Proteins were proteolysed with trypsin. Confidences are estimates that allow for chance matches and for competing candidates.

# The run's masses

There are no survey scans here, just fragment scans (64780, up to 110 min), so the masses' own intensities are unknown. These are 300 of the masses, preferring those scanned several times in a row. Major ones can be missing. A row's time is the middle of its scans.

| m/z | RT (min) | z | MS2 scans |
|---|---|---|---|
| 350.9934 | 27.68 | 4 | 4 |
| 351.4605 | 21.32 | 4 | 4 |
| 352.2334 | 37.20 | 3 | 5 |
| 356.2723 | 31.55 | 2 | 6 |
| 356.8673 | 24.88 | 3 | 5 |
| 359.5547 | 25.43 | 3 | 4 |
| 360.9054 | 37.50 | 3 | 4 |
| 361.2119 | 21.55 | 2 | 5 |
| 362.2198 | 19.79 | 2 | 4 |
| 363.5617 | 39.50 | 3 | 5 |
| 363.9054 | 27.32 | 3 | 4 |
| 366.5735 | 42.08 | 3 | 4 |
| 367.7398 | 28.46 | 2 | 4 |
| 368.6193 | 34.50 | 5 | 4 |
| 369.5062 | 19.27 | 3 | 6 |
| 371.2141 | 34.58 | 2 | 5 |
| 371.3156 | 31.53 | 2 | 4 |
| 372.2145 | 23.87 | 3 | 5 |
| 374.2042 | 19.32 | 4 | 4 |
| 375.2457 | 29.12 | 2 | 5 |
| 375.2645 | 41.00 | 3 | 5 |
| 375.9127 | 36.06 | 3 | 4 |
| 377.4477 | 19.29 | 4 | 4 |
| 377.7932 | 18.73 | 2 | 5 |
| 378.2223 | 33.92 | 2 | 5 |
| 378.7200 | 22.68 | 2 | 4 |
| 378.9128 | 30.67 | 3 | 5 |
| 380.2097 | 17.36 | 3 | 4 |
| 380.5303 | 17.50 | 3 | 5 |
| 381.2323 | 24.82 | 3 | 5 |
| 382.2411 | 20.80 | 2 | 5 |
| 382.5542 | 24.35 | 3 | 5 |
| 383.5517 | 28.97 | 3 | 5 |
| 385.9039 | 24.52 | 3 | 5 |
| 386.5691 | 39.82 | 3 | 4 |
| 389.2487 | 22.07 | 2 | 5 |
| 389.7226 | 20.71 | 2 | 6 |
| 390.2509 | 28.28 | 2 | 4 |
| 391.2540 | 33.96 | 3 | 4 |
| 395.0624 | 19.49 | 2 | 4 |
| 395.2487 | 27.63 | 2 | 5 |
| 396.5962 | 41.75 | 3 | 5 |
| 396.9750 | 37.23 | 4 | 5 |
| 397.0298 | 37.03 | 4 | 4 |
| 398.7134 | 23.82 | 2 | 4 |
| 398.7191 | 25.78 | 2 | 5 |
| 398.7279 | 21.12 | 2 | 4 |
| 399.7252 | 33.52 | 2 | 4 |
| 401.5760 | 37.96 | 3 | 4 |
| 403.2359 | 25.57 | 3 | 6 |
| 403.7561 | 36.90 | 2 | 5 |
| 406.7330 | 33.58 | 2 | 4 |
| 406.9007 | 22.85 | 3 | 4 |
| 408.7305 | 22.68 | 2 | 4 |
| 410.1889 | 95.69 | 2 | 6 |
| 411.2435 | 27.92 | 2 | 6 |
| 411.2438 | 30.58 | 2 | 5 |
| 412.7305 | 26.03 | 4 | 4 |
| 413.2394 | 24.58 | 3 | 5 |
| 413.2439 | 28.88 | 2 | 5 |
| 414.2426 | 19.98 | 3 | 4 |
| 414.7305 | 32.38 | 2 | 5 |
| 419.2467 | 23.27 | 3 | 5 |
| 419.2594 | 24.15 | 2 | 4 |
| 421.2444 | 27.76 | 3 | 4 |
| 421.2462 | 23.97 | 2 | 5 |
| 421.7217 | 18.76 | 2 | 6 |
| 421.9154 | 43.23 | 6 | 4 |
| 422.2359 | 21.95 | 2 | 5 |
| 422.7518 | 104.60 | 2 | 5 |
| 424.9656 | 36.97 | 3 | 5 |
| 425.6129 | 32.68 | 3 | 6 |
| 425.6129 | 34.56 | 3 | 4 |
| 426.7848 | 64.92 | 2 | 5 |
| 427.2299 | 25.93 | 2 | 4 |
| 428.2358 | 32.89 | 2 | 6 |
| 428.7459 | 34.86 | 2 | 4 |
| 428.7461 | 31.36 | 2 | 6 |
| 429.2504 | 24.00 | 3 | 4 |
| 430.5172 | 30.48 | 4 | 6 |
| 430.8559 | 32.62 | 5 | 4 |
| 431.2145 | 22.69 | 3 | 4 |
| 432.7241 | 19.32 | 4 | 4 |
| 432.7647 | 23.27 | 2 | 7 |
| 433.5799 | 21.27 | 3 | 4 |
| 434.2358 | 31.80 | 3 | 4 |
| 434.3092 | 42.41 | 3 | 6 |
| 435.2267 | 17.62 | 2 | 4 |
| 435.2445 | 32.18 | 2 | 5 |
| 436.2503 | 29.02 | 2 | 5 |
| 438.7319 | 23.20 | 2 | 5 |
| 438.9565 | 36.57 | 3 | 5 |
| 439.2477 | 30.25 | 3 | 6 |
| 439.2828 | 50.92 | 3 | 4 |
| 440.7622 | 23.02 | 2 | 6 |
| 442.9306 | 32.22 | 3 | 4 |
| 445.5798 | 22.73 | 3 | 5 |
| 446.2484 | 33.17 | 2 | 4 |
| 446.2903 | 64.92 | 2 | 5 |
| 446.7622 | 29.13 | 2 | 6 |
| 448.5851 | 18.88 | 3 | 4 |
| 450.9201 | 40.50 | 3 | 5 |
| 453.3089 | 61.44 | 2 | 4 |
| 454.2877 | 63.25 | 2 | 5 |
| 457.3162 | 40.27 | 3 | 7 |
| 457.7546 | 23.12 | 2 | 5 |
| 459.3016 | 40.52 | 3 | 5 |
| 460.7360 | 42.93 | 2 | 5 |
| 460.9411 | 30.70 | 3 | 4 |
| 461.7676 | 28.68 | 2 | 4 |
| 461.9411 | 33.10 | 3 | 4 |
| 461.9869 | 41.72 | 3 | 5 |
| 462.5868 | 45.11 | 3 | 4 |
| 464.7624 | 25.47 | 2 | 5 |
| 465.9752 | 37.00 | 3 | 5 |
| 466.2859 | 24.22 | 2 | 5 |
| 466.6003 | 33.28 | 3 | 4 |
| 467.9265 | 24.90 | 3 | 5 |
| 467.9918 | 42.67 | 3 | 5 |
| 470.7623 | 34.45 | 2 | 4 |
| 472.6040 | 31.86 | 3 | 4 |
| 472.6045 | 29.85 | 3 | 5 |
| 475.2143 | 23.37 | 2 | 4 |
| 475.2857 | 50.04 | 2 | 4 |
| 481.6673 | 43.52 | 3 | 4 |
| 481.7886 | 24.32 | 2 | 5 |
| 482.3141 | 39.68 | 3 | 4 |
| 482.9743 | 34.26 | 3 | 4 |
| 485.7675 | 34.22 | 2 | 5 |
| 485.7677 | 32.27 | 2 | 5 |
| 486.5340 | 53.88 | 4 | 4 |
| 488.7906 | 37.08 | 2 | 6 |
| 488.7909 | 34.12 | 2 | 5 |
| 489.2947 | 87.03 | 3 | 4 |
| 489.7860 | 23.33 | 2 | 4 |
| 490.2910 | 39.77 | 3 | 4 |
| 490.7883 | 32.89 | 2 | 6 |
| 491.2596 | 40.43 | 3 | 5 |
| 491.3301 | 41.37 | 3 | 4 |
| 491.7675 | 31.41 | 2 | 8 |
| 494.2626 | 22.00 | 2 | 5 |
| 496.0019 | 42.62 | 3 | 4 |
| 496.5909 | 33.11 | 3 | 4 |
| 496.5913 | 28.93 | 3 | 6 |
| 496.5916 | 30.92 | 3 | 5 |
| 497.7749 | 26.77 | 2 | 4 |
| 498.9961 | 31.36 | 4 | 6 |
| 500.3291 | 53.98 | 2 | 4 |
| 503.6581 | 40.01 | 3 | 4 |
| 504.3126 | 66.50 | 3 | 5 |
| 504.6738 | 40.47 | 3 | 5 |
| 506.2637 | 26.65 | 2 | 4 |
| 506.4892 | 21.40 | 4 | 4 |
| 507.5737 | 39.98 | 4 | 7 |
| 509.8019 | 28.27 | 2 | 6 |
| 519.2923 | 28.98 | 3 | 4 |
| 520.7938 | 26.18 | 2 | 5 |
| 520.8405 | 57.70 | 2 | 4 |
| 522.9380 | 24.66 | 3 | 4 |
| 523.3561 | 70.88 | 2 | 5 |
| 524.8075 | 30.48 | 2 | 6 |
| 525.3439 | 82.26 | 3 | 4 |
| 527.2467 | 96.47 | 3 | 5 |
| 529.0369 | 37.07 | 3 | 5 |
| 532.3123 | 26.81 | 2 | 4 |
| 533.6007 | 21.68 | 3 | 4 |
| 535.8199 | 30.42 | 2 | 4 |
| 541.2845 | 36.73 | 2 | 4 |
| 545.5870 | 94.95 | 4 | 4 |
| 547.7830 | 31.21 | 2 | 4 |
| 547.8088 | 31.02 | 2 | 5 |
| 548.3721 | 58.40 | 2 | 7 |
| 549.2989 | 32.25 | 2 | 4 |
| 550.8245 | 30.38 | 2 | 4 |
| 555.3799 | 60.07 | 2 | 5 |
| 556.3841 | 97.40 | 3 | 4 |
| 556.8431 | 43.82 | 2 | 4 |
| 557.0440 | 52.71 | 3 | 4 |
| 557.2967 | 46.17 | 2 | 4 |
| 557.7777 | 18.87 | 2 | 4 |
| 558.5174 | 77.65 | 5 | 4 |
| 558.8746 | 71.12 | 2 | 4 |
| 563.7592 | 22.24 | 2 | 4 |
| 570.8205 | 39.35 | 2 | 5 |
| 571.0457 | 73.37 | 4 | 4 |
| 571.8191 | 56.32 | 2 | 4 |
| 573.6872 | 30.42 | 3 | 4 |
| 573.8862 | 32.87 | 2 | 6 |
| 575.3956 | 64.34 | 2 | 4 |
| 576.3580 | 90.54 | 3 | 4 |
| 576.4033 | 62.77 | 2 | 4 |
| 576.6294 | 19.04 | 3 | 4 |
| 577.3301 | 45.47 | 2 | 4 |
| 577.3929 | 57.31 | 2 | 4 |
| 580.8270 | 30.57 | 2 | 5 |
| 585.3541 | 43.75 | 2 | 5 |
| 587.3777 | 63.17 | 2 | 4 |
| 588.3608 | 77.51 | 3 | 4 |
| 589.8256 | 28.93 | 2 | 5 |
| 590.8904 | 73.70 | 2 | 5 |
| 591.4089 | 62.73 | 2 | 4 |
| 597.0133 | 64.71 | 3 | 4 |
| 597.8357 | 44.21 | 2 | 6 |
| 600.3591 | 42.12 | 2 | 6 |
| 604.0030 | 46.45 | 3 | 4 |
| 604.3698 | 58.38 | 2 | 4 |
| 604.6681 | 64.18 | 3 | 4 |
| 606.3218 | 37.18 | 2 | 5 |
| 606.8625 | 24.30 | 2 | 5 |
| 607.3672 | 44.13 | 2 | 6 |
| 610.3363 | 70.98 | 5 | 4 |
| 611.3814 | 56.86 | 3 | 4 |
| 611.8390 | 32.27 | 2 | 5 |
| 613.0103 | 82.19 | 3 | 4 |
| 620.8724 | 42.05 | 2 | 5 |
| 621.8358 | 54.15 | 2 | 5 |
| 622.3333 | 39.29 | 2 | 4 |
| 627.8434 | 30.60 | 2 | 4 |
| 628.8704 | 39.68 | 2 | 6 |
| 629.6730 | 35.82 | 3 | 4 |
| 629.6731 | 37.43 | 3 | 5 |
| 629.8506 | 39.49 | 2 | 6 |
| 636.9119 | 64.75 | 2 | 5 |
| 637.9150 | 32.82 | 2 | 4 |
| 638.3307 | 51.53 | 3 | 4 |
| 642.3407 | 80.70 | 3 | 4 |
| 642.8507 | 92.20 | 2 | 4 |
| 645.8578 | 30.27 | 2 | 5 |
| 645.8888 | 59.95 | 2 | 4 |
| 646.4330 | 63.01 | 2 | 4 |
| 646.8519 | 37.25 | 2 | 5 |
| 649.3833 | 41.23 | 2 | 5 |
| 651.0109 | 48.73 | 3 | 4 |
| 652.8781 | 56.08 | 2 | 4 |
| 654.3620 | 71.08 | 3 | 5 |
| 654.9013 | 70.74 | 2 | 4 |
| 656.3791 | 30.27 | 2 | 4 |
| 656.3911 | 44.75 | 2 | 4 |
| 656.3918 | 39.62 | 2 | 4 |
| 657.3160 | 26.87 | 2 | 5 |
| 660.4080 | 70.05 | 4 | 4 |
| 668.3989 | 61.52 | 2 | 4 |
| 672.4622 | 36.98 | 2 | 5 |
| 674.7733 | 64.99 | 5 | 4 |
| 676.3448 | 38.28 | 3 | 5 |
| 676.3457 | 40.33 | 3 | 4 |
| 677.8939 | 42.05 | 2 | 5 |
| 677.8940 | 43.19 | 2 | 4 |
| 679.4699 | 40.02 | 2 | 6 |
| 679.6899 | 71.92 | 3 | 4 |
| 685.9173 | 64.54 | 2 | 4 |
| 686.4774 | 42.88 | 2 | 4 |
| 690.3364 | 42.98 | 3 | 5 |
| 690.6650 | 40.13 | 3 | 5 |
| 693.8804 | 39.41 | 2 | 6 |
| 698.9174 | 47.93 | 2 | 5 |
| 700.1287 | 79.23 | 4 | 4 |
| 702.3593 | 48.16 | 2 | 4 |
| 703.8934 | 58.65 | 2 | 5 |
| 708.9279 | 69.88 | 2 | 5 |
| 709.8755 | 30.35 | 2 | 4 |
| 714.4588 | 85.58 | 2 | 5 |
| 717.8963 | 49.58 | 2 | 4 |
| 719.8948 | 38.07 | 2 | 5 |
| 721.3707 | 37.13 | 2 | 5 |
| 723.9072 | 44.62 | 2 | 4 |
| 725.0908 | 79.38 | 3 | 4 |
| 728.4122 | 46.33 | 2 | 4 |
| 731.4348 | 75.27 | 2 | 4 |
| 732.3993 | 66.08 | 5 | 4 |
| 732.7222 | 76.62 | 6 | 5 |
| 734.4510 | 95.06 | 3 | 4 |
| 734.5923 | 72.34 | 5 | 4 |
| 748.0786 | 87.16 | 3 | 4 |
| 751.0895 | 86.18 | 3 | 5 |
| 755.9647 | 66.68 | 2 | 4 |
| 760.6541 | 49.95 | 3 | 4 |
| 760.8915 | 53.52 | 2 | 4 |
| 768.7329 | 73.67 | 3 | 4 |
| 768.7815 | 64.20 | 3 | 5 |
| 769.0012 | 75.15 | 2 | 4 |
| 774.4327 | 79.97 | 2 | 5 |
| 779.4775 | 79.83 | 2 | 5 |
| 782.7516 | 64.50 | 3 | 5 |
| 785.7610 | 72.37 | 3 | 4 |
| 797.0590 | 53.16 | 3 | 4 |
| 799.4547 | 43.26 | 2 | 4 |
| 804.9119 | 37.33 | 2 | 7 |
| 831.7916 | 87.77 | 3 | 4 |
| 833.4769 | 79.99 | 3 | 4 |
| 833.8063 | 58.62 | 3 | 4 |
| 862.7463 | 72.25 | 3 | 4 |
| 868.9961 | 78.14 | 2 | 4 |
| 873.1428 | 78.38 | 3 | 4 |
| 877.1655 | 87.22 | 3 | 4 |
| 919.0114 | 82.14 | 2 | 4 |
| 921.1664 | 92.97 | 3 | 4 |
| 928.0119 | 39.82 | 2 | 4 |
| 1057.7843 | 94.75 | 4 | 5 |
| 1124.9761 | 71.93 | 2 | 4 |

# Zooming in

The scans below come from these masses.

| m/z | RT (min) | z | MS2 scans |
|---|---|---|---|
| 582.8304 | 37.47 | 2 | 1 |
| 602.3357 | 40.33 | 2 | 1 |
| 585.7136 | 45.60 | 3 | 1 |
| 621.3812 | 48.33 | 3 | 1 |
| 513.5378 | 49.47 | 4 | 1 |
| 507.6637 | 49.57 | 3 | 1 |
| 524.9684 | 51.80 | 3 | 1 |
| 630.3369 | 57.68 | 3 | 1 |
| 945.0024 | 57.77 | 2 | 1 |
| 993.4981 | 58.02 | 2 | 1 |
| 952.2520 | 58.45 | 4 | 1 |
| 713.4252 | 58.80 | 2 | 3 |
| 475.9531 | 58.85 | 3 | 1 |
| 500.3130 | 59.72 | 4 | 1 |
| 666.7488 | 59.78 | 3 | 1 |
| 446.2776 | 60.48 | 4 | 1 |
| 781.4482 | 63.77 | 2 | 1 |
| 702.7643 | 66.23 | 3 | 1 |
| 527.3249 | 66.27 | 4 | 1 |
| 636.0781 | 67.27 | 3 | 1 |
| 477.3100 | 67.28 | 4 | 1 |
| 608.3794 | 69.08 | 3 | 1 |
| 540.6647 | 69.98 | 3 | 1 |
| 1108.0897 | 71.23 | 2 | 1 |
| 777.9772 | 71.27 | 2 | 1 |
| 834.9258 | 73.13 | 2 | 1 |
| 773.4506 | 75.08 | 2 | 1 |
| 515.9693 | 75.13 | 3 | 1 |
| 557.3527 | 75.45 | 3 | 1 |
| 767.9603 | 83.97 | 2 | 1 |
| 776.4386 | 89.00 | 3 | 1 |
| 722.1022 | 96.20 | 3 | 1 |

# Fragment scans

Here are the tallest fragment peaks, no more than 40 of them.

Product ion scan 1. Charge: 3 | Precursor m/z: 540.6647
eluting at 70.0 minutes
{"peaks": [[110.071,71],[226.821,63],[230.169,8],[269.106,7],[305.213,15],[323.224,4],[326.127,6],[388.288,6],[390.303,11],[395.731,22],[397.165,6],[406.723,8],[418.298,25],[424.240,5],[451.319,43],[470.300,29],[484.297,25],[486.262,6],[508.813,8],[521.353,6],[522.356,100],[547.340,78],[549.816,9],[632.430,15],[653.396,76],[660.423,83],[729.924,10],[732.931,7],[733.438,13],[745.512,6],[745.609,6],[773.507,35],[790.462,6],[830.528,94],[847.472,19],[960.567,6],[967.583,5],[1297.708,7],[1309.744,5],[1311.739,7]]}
ID: (tmtpro)-IELIGHMAK(tmtpro)
P(correct): 99%
Marked peaks: y1 +K(tmtpro) (451.319); y2 +A (522.356); y3 +M (653.396); y4 +H (790.462); y4^2 (395.731); y5 +G (847.472); y5^2 (424.240); y6 +I (960.567); b1 +(tmtpro)-I (418.298); b2 +E (547.340); b3 +L (660.423); b4 +I (773.507); b5 +G (830.528); b6 +H (967.583); b6^2 (484.297); b7^2 +M (549.816); a1 (390.303); a3 (632.430); a4 (745.512); int(HM) (269.106); int(GHM) (326.127); int(GHMA) (397.165); imm H (110.071); cleaved tag (305.213)

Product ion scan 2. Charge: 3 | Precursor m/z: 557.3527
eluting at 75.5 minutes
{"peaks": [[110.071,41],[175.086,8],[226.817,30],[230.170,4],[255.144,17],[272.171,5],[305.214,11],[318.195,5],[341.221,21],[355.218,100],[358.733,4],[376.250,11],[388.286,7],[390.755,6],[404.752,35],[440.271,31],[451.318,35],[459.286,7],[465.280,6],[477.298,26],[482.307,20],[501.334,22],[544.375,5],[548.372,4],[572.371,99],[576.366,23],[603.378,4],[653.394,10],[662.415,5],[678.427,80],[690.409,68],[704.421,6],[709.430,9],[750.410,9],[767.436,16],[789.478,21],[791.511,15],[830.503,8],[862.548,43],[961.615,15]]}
ID: (tmtpro)-PVAHVALPVPLPR
P(correct): 99%
Marked peaks: y2 +PR (272.171); y4 +PL (482.307); y6 +PV (678.427); y7 +L (791.511); y8 +A (862.548); y9 +V (961.615); b2 +(tmtpro)-PV (501.334); b3 +A (572.371); b4 +H (709.430); b4^2 (355.218); b5^2 +V (404.752); b6^2 +A (440.271); y2-17 (255.144); y4-17 (465.280); a3 (544.375); imm H (110.071); cleaved tag (305.214)

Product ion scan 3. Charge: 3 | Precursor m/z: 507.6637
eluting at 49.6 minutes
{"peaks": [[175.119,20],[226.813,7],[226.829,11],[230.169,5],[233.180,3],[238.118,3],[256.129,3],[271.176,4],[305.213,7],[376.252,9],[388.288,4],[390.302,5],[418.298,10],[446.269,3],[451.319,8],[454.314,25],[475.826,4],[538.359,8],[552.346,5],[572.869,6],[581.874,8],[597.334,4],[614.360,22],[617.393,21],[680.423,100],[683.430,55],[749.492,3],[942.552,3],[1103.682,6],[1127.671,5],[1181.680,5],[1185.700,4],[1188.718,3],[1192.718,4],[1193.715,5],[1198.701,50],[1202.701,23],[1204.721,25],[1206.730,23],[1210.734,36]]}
ID: (tmtpro)-LGK(tmtpro)PASAIR
P(correct): 99%
Marked peaks: y1 +R (175.119); y4 +SAI (446.269); y6 +PA (614.360); y8 +GK(tmtpro) (1103.682); y8^2 (552.346); b1 +(tmtpro)-L (418.298); b3^2 +GK(tmtpro) (454.314); b5^2 +PA (538.359); b6^2 +S (581.874); b7^2 +A (617.393); y2-17 (271.176); y6-17 (597.334); b6-18^2 (572.869); a1 (390.302); int(PAS-18) (238.118); int(PAS) (256.129); cleaved tag (305.213)

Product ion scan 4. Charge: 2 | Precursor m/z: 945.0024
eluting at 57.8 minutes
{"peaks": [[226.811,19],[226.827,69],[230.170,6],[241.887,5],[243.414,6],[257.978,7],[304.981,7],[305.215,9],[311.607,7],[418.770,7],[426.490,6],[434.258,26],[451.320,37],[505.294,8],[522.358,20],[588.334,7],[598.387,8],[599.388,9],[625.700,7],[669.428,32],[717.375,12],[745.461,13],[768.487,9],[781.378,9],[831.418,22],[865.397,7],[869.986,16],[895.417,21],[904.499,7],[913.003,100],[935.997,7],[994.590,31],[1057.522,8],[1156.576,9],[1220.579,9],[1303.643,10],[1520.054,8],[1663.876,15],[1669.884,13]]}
ID: (tmtpro)-EAM(ox)ENPEVFAK(tmtpro)
P(correct): 99%
Marked peaks: y1 +K(tmtpro) (451.320); y2 +A (522.358); y3 +F (669.428); y4 +V (768.487); y6 +PE (994.590); b1 +(tmtpro)-E (434.258); b2 +A (505.294); b4 +M(ox)E (781.378); b5 +N (895.417); b8 +PEV (1220.579); b3-64 (588.334); b4-64 (717.375); b5-64 (831.418); b8-64 (1156.576); b9-64 (1303.643); parent-64^2 (913.003); parent-18^2 (935.997); cleaved tag (305.215)

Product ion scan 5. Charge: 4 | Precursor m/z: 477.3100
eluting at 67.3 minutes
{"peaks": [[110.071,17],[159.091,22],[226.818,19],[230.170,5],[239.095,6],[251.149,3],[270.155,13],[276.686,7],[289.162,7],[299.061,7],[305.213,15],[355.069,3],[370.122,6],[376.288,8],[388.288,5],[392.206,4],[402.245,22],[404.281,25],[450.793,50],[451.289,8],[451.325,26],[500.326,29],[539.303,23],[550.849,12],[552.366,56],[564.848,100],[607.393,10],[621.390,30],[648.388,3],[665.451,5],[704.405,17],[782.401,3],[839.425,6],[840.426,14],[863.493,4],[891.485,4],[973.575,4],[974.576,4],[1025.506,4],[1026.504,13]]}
ID: (tmtpro)-YK(tmtpro)VELITK(tmtpro)
P(correct): 99%
Marked peaks: y2 +TK(tmtpro) (552.366); y2^2 (276.686); y3 +I (665.451); b2^2 +(tmtpro)-YK(tmtpro) (450.793); b3^2 +V (500.326); b4^2 +E (564.848); b5^2 +L (621.390); cleaved tag (305.213)
Further peaks fit a co-eluting peptide: (tmtpro)-VWGGWHLNR [z=3] - y2 (289.162); y3 (402.245); y4 (539.303); b4 (704.405); y6 (782.401); y7 (839.425); y8 (1025.506)

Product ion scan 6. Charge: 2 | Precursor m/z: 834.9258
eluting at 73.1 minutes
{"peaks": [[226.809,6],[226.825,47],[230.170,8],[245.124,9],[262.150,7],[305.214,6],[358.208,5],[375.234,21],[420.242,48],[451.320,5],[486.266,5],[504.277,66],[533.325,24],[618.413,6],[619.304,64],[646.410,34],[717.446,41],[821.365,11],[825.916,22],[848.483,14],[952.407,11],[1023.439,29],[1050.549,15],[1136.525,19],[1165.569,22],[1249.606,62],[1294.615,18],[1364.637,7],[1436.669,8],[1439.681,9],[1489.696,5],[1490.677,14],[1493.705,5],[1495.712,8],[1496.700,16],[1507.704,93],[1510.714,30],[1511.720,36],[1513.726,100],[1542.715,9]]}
ID: (tmtpro)-DLLAMSDDELSR
P(correct): 99%
Marked peaks: y2 +SR (262.150); y3 +L (375.234); y4 +E (504.277); y5 +D (619.304); y7 +SD (821.365); y8 +M (952.407); y9 +A (1023.439); y10 +L (1136.525); y11 +L (1249.606); b1 +(tmtpro)-D (420.242); b2 +L (533.325); b3 +L (646.410); b4 +A (717.446); b5 +M (848.483); b7 +SD (1050.549); b8 +D (1165.569); b9 +E (1294.615); y2-17 (245.124); y3-17 (358.208); y4-18 (486.266); a3 (618.413); parent-18^2 (825.916); cleaved tag (305.214)

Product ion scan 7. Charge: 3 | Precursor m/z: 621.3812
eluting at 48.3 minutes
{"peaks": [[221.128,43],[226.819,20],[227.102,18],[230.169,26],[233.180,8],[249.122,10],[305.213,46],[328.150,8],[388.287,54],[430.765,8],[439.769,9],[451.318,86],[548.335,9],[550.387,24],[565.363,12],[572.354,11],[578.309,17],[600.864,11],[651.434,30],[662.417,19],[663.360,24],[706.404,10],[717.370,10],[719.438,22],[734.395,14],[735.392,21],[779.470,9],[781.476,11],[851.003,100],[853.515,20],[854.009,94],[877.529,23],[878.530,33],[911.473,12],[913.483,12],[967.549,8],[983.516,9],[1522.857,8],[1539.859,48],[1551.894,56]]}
ID: (tmtpro)-GK(tmtpro)TFTGPNK(tmtpro)
P(correct): 99%
Marked peaks: y1 +K(tmtpro) (451.318); y2 +N (565.363); y3 +P (662.417); y4 +G (719.438); y6 +FT (967.549); b5^2 (572.354); b6^2 +G (600.864); b8^2 +PN (706.404); y2-17 (548.335); cleaved tag (305.213)

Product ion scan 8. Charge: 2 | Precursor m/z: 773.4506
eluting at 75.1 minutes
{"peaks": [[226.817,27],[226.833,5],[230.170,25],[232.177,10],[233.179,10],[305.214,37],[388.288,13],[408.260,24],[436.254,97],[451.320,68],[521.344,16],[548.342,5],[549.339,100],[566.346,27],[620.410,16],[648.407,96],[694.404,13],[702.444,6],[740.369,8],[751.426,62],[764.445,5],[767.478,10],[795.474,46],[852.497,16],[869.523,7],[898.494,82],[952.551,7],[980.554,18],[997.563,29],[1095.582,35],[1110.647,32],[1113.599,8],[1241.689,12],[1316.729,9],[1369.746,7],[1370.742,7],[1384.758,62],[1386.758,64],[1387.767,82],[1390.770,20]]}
ID: (tmtpro)-MLVFGQDK(tmtpro)
P(correct): 99%
Marked peaks: y1 +K(tmtpro) (451.320); y2 +D (566.346); y3 +Q (694.404); y4 +G (751.426); y5 +F (898.494); y6 +V (997.563); y7 +L (1110.647); b1 +(tmtpro)-M (436.254); b2 +L (549.339); b3 +V (648.407); b4 +F (795.474); b5 +G (852.497); b6 +Q (980.554); b7 +D (1095.582); a1 (408.260); a2 (521.344); a3 (620.410); a4 (767.478); parent-18^2 (764.445); cleaved tag (305.214)

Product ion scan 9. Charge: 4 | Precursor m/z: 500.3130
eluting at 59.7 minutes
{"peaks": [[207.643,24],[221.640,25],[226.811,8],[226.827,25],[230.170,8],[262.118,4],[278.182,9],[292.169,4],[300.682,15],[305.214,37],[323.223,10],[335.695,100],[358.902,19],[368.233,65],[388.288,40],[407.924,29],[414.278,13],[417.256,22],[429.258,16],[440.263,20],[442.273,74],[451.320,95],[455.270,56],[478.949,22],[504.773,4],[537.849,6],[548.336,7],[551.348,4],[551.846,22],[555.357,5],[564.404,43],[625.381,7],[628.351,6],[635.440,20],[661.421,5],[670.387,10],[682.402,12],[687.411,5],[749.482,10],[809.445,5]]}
ID: (tmtpro)-HLDK(tmtpro)FNALK(tmtpro)
P(correct): 99%
Marked peaks: y1 +K(tmtpro) (451.320); y2 +L (564.404); y3 +A (635.440); y4 +N (749.482); b1 +(tmtpro)-H (442.273); b1^2 (221.640); b2 +L (555.357); b2^2 (278.182); b3 +D (670.387); b3^2 (335.695); b4^2 +K(tmtpro) (551.846); b4^3 (368.233); b5^2 +F (625.381); b5^3 (417.256); b6^2 +N (682.402); b6^3 (455.270); b7^3 +A (478.949); y5-17^2 (440.263); a1 (414.278); int(FN) (262.118); int(DK(tmtpro)) (548.336); int(LDK(tmtpro)) (661.421); int(DK(tmtpro)FN) (809.445); cleaved tag (305.214)

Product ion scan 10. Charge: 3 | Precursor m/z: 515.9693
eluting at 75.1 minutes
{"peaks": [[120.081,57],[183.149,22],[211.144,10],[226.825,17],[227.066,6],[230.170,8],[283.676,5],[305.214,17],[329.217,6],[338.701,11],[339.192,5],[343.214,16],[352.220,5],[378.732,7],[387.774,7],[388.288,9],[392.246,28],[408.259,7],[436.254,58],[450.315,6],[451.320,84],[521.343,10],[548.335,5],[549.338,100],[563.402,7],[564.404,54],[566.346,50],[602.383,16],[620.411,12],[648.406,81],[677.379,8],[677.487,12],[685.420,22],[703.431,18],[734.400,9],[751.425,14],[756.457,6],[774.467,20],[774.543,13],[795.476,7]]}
Same neutral mass as scan 8, at another charge and at about the same time. Shared peaks include scan 8's b1, b2, b3, b4, y1, y2 and y4.
ID: (tmtpro)-MLVFGQDK(tmtpro)
P(correct): 99%
Marked peaks: y1 +K(tmtpro) (451.320); y2 +D (566.346); y2^2 (283.676); y4 +GQ (751.425); b1 +(tmtpro)-M (436.254); b2 +L (549.338); b3 +V (648.406); b4 +F (795.476); y2-18 (548.335); y3-17 (677.379); y3-18^2 (338.701); y3-17^2 (339.192); y4-17 (734.400); a1 (408.259); a2 (521.343); a3 (620.411); imm F (120.081); cleaved tag (305.214)
Further peaks fit a co-eluting peptide: (tmtpro)-SPLTAPILK(tmtpro) [z=3] - y2 (564.404); b3 (602.383); y3 (677.487); b4 (703.431); b5 (774.467); y4 (774.543)

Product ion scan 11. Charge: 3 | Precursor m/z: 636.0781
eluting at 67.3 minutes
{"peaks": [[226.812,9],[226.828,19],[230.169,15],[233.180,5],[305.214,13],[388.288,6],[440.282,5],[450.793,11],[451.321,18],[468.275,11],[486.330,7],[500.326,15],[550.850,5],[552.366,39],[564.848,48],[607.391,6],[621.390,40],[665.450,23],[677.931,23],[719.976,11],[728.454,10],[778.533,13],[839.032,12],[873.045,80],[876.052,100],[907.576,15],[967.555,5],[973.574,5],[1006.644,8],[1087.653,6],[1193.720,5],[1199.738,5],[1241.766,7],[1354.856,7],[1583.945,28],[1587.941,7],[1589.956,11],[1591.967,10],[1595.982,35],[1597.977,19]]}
The same neutral mass as scan 5, in a different charge state and at about the same time. The peaks in common include that scan's b2^2, b3^2, b4^2, b5^2, y2 and y3.
ID: (tmtpro)-YK(tmtpro)VELITK(tmtpro)
P(correct): 99%
Marked peaks: y1 +K(tmtpro) (451.321); y2 +T (552.366); y3 +I (665.450); y4 +L (778.533); y5 +E (907.576); y6 +V (1006.644); y7^2 +K(tmtpro) (719.976); b1 +(tmtpro)-Y (468.275); b2^2 +K(tmtpro) (450.793); b3^2 +V (500.326); b4^2 +E (564.848); b5 +L (1241.766); b5^2 (621.390); b6 +I (1354.856); b6^2 (677.931); b7^2 +T (728.454); a1 (440.282); cleaved tag (305.214)

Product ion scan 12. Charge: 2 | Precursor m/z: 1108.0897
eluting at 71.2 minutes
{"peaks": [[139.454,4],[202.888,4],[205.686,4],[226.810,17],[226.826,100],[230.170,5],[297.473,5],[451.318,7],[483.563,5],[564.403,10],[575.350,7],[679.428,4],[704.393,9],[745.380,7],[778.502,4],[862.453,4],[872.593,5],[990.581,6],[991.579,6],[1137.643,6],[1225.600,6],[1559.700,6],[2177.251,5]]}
ID: (tmtpro)-GAAAEGTSEFPDVDLK(tmtpro)
P(correct): 99%
Marked peaks: y1 +K(tmtpro) (451.318); y2 +L (564.403); y3 +D (679.428); y4 +V (778.502); y6 +PD (990.581); y7 +F (1137.643); b4 (575.350); b5 +E (704.393); b7 +GT (862.453); b10 +SEF (1225.600); y6 isotope (991.579)

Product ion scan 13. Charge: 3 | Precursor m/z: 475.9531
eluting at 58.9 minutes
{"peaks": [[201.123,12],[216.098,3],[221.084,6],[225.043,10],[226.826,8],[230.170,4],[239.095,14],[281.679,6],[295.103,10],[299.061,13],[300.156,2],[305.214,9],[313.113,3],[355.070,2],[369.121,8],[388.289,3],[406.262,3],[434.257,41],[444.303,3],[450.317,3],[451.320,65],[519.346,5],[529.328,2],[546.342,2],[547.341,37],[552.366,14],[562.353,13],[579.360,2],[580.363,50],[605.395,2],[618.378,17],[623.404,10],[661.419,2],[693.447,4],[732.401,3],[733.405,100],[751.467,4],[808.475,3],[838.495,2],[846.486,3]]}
ID: (tmtpro)-EIADIEK(tmtpro)
P(correct): 65%
Not ruled out: (tmtpro)-EIADLEK(tmtpro) (35%)
Mass alone cannot separate the I and L versions.
Marked peaks (top candidate): y1 +K(tmtpro) (451.320); y2 +E (580.363); y3 +I (693.447); y4 +D (808.475); b1 +(tmtpro)-E (434.257); b2 +I (547.341); b3 +A (618.378); b4 +D (733.405); b5 +I (846.486); y2-18 (562.353); y2-18^2 (281.679); b2-18 (529.328); a1 (406.262); a2 (519.346); int(IAD) (300.156); cleaved tag (305.214)

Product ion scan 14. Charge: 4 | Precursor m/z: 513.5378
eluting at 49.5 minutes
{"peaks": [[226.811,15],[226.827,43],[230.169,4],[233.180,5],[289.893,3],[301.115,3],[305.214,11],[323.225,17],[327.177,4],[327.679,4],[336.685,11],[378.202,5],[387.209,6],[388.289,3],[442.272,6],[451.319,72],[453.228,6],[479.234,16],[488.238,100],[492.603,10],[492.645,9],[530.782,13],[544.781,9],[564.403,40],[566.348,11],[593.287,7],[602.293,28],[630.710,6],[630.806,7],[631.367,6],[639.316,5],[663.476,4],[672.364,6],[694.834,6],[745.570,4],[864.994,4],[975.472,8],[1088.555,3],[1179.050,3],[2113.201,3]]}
ID: (tmtpro)-HTETSDIDGQVIK(tmtpro)
P(correct): 99%
Marked peaks: y1 +K(tmtpro) (451.319); y2 +I (564.403); y3 +V (663.476); b1 +(tmtpro)-H (442.272); b3 +TE (672.364); b3^2 (336.685); b4^2 +T (387.209); b6 +SD (975.472); b6^2 (488.238); b7 +I (1088.555); b7^2 (544.781); b8^2 +D (602.293); b9^2 +G (630.806); b10^2 +Q (694.834); b3-18^2 (327.679); b4-18^2 (378.202); b6-18^2 (479.234); b8-18^2 (593.287); int(DGQ) (301.115); cleaved tag (305.214)

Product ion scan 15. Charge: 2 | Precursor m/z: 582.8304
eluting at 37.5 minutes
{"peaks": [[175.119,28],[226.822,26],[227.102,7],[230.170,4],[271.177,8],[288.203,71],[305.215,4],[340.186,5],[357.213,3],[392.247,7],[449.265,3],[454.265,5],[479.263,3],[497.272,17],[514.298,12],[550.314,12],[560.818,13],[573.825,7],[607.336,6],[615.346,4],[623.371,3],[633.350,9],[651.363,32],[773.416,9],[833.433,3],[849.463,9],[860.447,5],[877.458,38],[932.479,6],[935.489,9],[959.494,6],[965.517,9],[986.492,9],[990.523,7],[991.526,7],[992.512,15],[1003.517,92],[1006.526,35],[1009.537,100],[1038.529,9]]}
ID: (tmtpro)-SGTTPELR
P(correct): 99%
Marked peaks: y1 +R (175.119); y2 +L (288.203); y4 +PE (514.298); y5 +T (615.346); y7 +GT (773.416); b1 +(tmtpro)-S (392.247); b2 +G (449.265); b3 +T (550.314); b4 +T (651.363); b6 +PE (877.458); y2-17 (271.177); y4-17 (497.272); b4-18 (633.350); a4 (623.371); a6 (849.463); parent-18^2 (573.825); int(PE) (227.102); int(PEL) (340.186); cleaved tag (305.215)

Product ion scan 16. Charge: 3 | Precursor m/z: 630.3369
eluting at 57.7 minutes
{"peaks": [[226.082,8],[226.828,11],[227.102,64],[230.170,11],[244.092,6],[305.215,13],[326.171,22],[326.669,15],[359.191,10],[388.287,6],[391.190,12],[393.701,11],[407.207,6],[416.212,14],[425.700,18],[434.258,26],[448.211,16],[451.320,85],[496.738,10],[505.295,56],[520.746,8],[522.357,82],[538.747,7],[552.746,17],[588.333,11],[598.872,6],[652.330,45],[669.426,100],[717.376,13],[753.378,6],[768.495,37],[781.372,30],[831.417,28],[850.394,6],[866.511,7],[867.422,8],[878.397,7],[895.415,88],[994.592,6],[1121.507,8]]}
Same neutral mass as scan 4, in a different charge state and at about the same time. The peaks in common include scan 4's b2, b4, b5, y1, y2, y3, y4 and y6.
ID: (tmtpro)-EAM(ox)ENPEVFAK(tmtpro)
P(correct): 99%
Marked peaks: y1 +K(tmtpro) (451.320); y2 +A (522.357); y3 +F (669.426); y4 +V (768.495); y6 +PE (994.592); b1 +(tmtpro)-E (434.258); b2 +A (505.295); b3 +M(ox) (652.330); b4 +E (781.372); b5 +N (895.415); b7 +PE (1121.507); b3-64 (588.333); b4-64 (717.376); b5-64 (831.417); b5-17 (878.397); a4 (753.378); a5 (867.422); int(EN-18) (226.082); int(PE) (227.102); int(EN) (244.092); int(PEV) (326.171); cleaved tag (305.215)

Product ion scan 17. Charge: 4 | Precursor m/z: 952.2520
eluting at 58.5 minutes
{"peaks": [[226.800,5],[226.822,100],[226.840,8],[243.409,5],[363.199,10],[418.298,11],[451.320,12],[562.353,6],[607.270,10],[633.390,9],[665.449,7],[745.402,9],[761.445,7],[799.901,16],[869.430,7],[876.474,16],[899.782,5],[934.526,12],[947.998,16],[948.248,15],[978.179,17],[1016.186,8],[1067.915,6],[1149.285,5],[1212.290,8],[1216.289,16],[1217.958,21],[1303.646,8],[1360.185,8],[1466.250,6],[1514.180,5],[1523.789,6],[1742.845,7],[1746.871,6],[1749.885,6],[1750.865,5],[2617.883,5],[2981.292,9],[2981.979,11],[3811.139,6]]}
ID: (tmtpro)-ASVAQN(deam)VILNETK(tmtpro)DDATGNK(tmtpro)TDEDSTR
P(correct): 45%
Not ruled out: (tmtpro)-ASVAQNVILN(deam)ETK(tmtpro)DDATGNK(tmtpro)TDEDSTR (35%); other (20%)
These differ only in where the modification sits.
Marked peaks (top candidate): y3 +STR (363.199); y5 +ED (607.270); y12^2 (799.901); b3 +(tmtpro)-ASV (562.353); b4 +A (633.390); b5 +Q (761.445); b6 +N(deam) (876.474); parent-17^4 (947.998); parent-17^4 isotope (948.248)

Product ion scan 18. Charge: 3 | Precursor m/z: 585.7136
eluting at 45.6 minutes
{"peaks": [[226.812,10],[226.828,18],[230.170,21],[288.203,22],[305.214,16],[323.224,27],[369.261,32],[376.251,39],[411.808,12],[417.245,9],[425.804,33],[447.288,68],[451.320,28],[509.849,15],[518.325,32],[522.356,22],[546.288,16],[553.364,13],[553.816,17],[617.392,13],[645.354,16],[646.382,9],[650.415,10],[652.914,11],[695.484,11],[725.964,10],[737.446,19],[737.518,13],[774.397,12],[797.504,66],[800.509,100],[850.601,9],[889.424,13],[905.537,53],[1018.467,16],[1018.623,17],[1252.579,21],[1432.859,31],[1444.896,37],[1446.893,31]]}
ID: (tmtpro)-K(tmtpro)LPASQAK(tmtpro)
P(correct): 99%
Marked peaks: y1 +K(tmtpro) (451.320); y2 +A (522.356); y3 +Q (650.415); y4 +S (737.446); y6 +PA (905.537); y7 +L (1018.623); b1 +(tmtpro)-K(tmtpro) (737.518); b1^2 (369.261); b2 +L (850.601); b2^2 (425.804); b4^2 +PA (509.849); b5^2 +S (553.364); b6^2 +Q (617.392); b7^2 +A (652.914); cleaved tag (305.214)

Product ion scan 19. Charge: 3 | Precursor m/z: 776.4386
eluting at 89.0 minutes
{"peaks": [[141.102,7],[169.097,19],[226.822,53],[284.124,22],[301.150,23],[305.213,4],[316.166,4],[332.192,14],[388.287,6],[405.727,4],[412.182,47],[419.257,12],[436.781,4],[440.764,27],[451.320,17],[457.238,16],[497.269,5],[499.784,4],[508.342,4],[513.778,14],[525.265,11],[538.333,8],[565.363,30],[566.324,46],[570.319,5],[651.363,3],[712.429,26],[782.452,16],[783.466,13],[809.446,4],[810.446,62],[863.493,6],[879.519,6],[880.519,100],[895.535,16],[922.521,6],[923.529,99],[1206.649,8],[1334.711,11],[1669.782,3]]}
ID: (tmtpro)-NFPFLPADQIPAFNK(tmtpro)
P(correct): 99%
Marked peaks: y1 +K(tmtpro) (451.320); y2 +N (565.363); y3 +F (712.429); y4 +A (783.466); y5 +P (880.519); y5^2 (440.764); b1 +(tmtpro)-N (419.257); b2 +F (566.324); b4 +PF (810.446); b5 +L (923.529); b8 +PAD (1206.649); b9 +Q (1334.711); y5-17 (863.493); a2 (538.333); a4 (782.452); a5 (895.535); int(PA-28) (141.102); int(PA) (169.097); int(PAD) (284.124); int(PAF) (316.166); int(PADQ) (412.182); int(PADQI) (525.265); cleaved tag (305.213)

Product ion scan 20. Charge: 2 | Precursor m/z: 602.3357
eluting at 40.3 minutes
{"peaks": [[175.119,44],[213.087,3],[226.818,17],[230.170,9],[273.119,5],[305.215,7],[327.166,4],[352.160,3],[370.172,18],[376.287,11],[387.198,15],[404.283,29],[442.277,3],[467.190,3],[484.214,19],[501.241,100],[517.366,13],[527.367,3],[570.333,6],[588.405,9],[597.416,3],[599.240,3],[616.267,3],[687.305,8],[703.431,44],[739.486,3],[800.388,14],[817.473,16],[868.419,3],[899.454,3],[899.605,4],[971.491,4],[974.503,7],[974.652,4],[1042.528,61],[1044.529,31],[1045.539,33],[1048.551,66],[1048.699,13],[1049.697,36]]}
ID: (tmtpro)-VIADNPDR
P(correct): 99%
Marked peaks: y1 +R (175.119); y3 +PD (387.198); y4 +N (501.241); y5 +D (616.267); y6 +A (687.305); y7 +I (800.388); b1 +(tmtpro)-V (404.283); b2 +I (517.366); b3 +A (588.405); b4 +D (703.431); b5 +N (817.473); y2-17 (273.119); y3-17 (370.172); y4-17 (484.214); y5-17 (599.240); a1 (376.287); int(PD) (213.087); cleaved tag (305.215)

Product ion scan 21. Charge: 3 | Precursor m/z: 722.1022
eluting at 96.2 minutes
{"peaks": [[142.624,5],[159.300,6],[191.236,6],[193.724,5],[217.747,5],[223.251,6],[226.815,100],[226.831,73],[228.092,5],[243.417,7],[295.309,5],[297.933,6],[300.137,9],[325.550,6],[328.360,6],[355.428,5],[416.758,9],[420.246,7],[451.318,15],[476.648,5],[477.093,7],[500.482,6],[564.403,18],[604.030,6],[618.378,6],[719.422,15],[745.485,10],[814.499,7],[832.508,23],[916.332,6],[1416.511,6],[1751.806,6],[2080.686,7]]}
ID: (tmtpro)-DVVTLPMALENLLK(tmtpro)
P(correct): 90%
Marked peaks: y1 +K(tmtpro) (451.318); y2 +L (564.403); b1 +(tmtpro)-D (420.246); b3 +VV (618.378); b4 +T (719.422); b5 +L (832.508); b5-18 (814.499); int(PMA) (300.137)

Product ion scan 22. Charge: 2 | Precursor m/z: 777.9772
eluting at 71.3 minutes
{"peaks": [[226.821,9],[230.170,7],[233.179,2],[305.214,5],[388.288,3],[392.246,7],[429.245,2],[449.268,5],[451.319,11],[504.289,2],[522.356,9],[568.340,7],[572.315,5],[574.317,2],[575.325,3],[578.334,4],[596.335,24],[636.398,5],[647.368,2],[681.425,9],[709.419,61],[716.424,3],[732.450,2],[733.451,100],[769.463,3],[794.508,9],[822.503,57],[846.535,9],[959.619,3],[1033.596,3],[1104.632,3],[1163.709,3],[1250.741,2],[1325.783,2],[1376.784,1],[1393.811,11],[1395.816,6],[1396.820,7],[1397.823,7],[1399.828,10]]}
ID: (tmtpro)-SGFLIPNAK(tmtpro)
P(correct): 99%
Marked peaks: y1 +K(tmtpro) (451.319); y2 +A (522.356); y3 +N (636.398); y4 +P (733.451); y5 +I (846.535); y6 +L (959.619); y8 +GF (1163.709); b1 +(tmtpro)-S (392.246); b2 +G (449.268); b3 +F (596.335); b4 +L (709.419); b5 +I (822.503); b7 +PN (1033.596); b8 +A (1104.632); y4-17 (716.424); a3 (568.340); a4 (681.425); a5 (794.508); parent-17^2 (769.463); cleaved tag (305.214)

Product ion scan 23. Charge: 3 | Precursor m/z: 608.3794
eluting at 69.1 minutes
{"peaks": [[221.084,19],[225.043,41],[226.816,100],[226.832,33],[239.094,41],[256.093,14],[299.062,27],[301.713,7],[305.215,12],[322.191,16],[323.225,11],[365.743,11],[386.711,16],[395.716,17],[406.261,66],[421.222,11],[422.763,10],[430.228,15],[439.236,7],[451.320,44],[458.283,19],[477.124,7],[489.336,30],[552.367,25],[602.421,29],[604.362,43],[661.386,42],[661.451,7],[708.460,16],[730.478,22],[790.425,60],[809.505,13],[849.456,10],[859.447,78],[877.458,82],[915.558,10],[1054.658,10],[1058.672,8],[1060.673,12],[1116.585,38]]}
ID: (tmtpro)-ALIQNAVTGVTK(tmtpro)
P(correct): 99%
Marked peaks: y1 +K(tmtpro) (451.320); y2 +T (552.367); y4 +GV (708.460); y5 +T (809.505); b2 +(tmtpro)-AL (489.336); b3 +I (602.421); b4 +Q (730.478); b6 +NA (915.558); cleaved tag (305.215)

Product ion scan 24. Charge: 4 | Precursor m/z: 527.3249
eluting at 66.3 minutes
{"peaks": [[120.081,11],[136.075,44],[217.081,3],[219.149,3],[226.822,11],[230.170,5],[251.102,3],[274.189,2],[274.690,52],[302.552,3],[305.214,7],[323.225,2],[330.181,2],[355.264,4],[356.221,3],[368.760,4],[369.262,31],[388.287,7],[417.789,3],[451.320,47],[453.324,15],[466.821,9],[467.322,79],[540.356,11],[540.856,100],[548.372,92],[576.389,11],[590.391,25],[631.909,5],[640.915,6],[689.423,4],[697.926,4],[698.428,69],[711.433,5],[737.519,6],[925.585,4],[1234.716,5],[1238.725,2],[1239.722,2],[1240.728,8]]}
ID: (tmtpro)-K(tmtpro)PVFVTDYPK(tmtpro)
P(correct): 99%
Marked peaks: y1 +K(tmtpro) (451.320); y2 +P (548.372); y2^2 (274.690); y3 +Y (711.433); y3^2 (356.221); b1 +(tmtpro)-K(tmtpro) (737.519); b1^2 (369.262); b2^2 +P (417.789); b3^2 +V (467.322); b4^2 +F (540.856); b5^2 +V (590.391); b6^2 +T (640.915); b7^2 +D (698.428); b6-18^2 (631.909); b7-18^2 (689.423); int(TD) (217.081); imm F (120.081); imm Y (136.075); cleaved tag (305.214)

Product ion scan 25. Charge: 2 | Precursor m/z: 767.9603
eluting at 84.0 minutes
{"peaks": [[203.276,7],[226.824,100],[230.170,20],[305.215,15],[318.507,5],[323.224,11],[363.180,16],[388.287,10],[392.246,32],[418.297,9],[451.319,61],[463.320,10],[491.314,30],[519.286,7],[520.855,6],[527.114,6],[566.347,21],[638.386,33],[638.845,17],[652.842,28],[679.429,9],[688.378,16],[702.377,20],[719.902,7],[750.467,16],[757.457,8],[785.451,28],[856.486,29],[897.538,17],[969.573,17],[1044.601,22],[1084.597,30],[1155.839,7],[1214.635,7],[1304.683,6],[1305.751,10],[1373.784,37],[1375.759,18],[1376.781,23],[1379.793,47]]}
ID: (tmtpro)-SVFFALDK(tmtpro)
P(correct): 99%
Marked peaks: y1 +K(tmtpro) (451.319); y2 +D (566.347); y3 +L (679.429); y4 +A (750.467); y5 +F (897.538); y6 +F (1044.601); b1 +(tmtpro)-S (392.246); b2 +V (491.314); b3 +F (638.386); b4 +F (785.451); b5 +A (856.486); b6 +L (969.573); b7 +D (1084.597); a2 (463.320); a4 (757.457); cleaved tag (305.215)

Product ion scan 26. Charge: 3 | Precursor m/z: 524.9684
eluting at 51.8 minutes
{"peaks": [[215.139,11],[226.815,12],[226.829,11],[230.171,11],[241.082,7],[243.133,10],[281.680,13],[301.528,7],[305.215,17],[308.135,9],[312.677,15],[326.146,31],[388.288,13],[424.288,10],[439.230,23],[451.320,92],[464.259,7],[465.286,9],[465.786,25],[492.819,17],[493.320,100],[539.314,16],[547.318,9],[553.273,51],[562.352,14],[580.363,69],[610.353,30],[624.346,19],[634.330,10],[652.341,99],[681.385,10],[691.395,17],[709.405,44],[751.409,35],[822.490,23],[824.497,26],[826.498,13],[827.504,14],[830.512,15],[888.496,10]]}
ID: TSHINVVLEEK(tmtpro)
P(correct): 99%
Marked peaks: y1 +K(tmtpro) (451.320); y2 +E (580.363); y3 +E (709.405); y4 +L (822.490); b3 +TSH (326.146); b4 +I (439.230); b5 +N (553.273); b6 +V (652.341); b7 +V (751.409); y2-18 (562.352); y2-18^2 (281.680); y3-18 (691.395); b3-18 (308.135); b6-18 (634.330); a6 (624.346); int(LE-28) (215.139); int(LE) (243.133); int(HINV) (464.259); cleaved tag (305.215)

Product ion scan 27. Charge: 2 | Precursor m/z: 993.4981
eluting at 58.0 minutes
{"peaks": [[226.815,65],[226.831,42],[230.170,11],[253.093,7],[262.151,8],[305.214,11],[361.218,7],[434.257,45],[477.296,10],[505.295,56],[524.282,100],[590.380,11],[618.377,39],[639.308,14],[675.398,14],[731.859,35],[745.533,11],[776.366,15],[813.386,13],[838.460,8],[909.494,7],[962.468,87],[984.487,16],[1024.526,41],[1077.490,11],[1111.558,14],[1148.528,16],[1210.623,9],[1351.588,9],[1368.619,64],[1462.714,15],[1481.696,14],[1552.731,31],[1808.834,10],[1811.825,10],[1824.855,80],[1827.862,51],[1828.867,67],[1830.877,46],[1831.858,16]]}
ID: (tmtpro)-EAIGYADSVHDYVSR
P(correct): 99%
Marked peaks: y2 +SR (262.151); y3 +V (361.218); y4 +Y (524.282); y5 +D (639.308); y6 +H (776.366); y8 +SV (962.468); y9 +D (1077.490); y10 +A (1148.528); y12 +GY (1368.619); y13 +I (1481.696); y14 +A (1552.731); b1 +(tmtpro)-E (434.257); b2 +A (505.295); b3 +I (618.377); b4 +G (675.398); b5 +Y (838.460); b6 +A (909.494); b7 +D (1024.526); b8 +S (1111.558); b9 +V (1210.623); b11 +HD (1462.714); b11^2 (731.859); b12^2 +Y (813.386); y12-17 (1351.588); a2 (477.296); a3 (590.380); parent-18^2 (984.487); int(HD) (253.093); cleaved tag (305.214)

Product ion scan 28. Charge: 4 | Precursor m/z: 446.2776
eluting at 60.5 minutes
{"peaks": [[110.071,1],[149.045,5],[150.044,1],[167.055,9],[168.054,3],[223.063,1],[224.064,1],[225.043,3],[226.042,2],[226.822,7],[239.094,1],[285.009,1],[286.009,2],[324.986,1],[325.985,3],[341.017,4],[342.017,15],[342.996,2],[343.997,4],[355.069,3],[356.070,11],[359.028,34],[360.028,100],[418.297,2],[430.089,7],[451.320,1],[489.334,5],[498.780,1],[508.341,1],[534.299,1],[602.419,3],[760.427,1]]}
ID: (tmtpro)-IAIIAHVDHGK(tmtpro)
P(correct): 90%
Marked peaks: y1 +K(tmtpro) (451.320); y2 +G (508.341); y4 +DH (760.427); y6^2 +HV (498.780); y7^2 +A (534.299); b1 +(tmtpro)-I (418.297); b2 +A (489.334); b3 +I (602.419); imm H (110.071)

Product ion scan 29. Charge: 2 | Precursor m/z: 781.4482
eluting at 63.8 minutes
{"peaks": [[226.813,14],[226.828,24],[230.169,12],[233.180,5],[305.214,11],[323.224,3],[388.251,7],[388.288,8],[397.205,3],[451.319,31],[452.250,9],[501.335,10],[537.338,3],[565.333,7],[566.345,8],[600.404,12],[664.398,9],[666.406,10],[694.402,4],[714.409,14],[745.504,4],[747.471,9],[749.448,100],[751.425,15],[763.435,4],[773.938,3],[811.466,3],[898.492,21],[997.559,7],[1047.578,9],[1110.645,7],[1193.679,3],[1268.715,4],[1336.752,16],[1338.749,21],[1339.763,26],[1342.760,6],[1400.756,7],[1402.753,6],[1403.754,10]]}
Relative to scan 8, this peptide measures about 16.00 Da heavier. Recurring here: scan 8's y1, y2, y3, y4, y5, y6 and y7. Shifted by that mass: that scan's b1 to 452.250, b2 to 565.333, b3 to 664.398, b4 to 811.466.
ID: (tmtpro)-M(ox)LVFGQDK(tmtpro)
P(correct): 99%
Marked peaks: y1 +K(tmtpro) (451.319); y2 +D (566.345); y3 +Q (694.402); y4 +G (751.425); y5 +F (898.492); y6 +V (997.559); y7 +L (1110.645); b1 +(tmtpro)-M(ox) (452.250); b2 +L (565.333); b3 +V (664.398); b4 +F (811.466); b2-64 (501.335); b3-64 (600.404); b4-64 (747.471); b7-64 (1047.578); a2 (537.338); parent-64^2 (749.448); cleaved tag (305.214)

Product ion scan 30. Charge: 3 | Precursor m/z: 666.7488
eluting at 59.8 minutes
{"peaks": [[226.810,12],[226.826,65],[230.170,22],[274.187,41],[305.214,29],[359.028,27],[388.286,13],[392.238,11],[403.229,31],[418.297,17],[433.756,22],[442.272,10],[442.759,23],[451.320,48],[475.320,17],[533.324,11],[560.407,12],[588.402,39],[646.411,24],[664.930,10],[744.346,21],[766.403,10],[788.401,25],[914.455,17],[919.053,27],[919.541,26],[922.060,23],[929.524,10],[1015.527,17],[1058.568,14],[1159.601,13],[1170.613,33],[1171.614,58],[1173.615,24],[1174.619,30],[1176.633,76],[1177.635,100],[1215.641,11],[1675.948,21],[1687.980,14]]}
ID: (tmtpro)-HLDK(tmtpro)FNALK(tmtpro)
P(correct): 90%
Marked peaks: y1 +K(tmtpro) (451.320); y6^2 (664.930); b1 +(tmtpro)-H (442.272); cleaved tag (305.214)
Further peaks fit a co-eluting peptide: (tmtpro)-LGIPEDEVR [z=2] - y2 (274.187); y3 (403.229); b2 (475.320); b3 (588.402); y8 (914.455); b6 (929.524); b7 (1058.568)

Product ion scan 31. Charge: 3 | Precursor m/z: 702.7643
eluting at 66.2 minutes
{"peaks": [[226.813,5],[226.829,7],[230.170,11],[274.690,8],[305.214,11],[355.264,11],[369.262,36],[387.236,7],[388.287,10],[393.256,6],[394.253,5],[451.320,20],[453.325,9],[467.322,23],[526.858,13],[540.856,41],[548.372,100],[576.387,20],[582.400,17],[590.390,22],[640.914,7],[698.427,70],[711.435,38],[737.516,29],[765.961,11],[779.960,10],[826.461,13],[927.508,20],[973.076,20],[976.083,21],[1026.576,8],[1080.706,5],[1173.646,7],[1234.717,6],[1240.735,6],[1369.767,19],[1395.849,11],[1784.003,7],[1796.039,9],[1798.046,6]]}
The same neutral mass as scan 24, in a different charge state and at about the same time. Shared peaks include scan 24's b4^2, b5^2, b6^2, b7^2, y1, y2, y2^2 and y3.
ID: (tmtpro)-K(tmtpro)PVFVTDYPK(tmtpro)
P(correct): 99%
Marked peaks: y1 +K(tmtpro) (451.320); y2 +P (548.372); y2^2 (274.690); y3 +Y (711.435); y4 +D (826.461); y5 +T (927.508); y6 +V (1026.576); y7 +F (1173.646); y9 +PV (1369.767); b1 +(tmtpro)-K(tmtpro) (737.516); b1^2 (369.262); b3^2 +PV (467.322); b4 +F (1080.706); b4^2 (540.856); b5^2 +V (590.390); b6^2 +T (640.914); b7 +D (1395.849); b7^2 (698.427); b8^2 +Y (779.960); cleaved tag (305.214)

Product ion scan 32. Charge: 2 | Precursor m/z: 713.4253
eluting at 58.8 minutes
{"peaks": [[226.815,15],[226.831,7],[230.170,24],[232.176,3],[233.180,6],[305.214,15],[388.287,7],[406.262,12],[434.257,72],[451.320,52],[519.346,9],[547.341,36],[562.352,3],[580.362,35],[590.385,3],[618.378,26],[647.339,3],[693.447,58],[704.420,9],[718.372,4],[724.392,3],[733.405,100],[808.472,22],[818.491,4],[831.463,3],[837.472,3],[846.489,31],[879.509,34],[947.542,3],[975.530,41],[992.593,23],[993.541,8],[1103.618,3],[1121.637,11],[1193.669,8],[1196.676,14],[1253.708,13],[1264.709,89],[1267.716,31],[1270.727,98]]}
ID: (tmtpro)-EIADIEK(tmtpro)
P(correct): 65%
Not ruled out: (tmtpro)-EIADLEK(tmtpro) (35%)
Mass alone cannot separate the I and L versions.
Marked peaks (top candidate): y1 +K(tmtpro) (451.320); y2 +E (580.362); y3 +I (693.447); y4 +D (808.472); y5 +A (879.509); y6 +I (992.593); b1 +(tmtpro)-E (434.257); b2 +I (547.341); b3 +A (618.378); b4 +D (733.405); b5 +I (846.489); b6 +E (975.530); y2-18 (562.352); a1 (406.262); a2 (519.346); a3 (590.385); a5 (818.491); a6 (947.542); parent-18^2 (704.420); cleaved tag (305.214)

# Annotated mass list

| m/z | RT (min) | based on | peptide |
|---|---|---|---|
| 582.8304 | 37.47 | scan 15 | (tmtpro)-SGTTPELR |
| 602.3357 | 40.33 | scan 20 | (tmtpro)-VIADNPDR |
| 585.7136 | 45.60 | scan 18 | (tmtpro)-K(tmtpro)LPASQAK(tmtpro) |
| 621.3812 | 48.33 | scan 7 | (tmtpro)-GK(tmtpro)TFTGPNK(tmtpro) |
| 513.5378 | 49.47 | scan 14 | (tmtpro)-HTETSDIDGQVIK(tmtpro) |
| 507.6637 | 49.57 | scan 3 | (tmtpro)-LGK(tmtpro)PASAIR |
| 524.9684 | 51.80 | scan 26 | TSHINVVLEEK(tmtpro) |
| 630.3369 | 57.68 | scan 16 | (tmtpro)-EAM(ox)ENPEVFAK(tmtpro) |
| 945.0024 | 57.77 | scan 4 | (tmtpro)-EAM(ox)ENPEVFAK(tmtpro) |
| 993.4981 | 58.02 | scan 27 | (tmtpro)-EAIGYADSVHDYVSR |
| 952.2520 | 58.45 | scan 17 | (tmtpro)-ASVAQN(deam)VILNETK(tmtpro)DDATGNK(tmtpro)TDEDSTR (site uncertain) |
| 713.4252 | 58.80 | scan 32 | (tmtpro)-EIADIEK(tmtpro) (I or L uncertain) |
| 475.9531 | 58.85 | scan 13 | (tmtpro)-EIADIEK(tmtpro) (I or L uncertain) |
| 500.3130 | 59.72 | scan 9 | (tmtpro)-HLDK(tmtpro)FNALK(tmtpro) |
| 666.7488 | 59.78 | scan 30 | (tmtpro)-HLDK(tmtpro)FNALK(tmtpro) |
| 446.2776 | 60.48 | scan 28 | (tmtpro)-IAIIAHVDHGK(tmtpro) |
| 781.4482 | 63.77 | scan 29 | (tmtpro)-M(ox)LVFGQDK(tmtpro) |
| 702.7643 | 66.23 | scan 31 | (tmtpro)-K(tmtpro)PVFVTDYPK(tmtpro) |
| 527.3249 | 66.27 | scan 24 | (tmtpro)-K(tmtpro)PVFVTDYPK(tmtpro) |
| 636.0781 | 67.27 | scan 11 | (tmtpro)-YK(tmtpro)VELITK(tmtpro) |
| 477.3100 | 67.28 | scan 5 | (tmtpro)-YK(tmtpro)VELITK(tmtpro) |
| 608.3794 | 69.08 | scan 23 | (tmtpro)-ALIQNAVTGVTK(tmtpro) |
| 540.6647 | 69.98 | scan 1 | (tmtpro)-IELIGHMAK(tmtpro) |
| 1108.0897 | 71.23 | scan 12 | (tmtpro)-GAAAEGTSEFPDVDLK(tmtpro) |
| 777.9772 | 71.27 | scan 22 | (tmtpro)-SGFLIPNAK(tmtpro) |
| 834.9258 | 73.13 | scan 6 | (tmtpro)-DLLAMSDDELSR |
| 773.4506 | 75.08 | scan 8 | (tmtpro)-MLVFGQDK(tmtpro) |
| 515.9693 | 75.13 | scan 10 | (tmtpro)-MLVFGQDK(tmtpro) |
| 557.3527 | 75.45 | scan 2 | (tmtpro)-PVAHVALPVPLPR |
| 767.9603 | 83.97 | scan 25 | (tmtpro)-SVFFALDK(tmtpro) |
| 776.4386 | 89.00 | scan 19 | (tmtpro)-NFPFLPADQIPAFNK(tmtpro) |
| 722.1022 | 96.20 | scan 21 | (tmtpro)-DVVTLPMALENLLK(tmtpro) |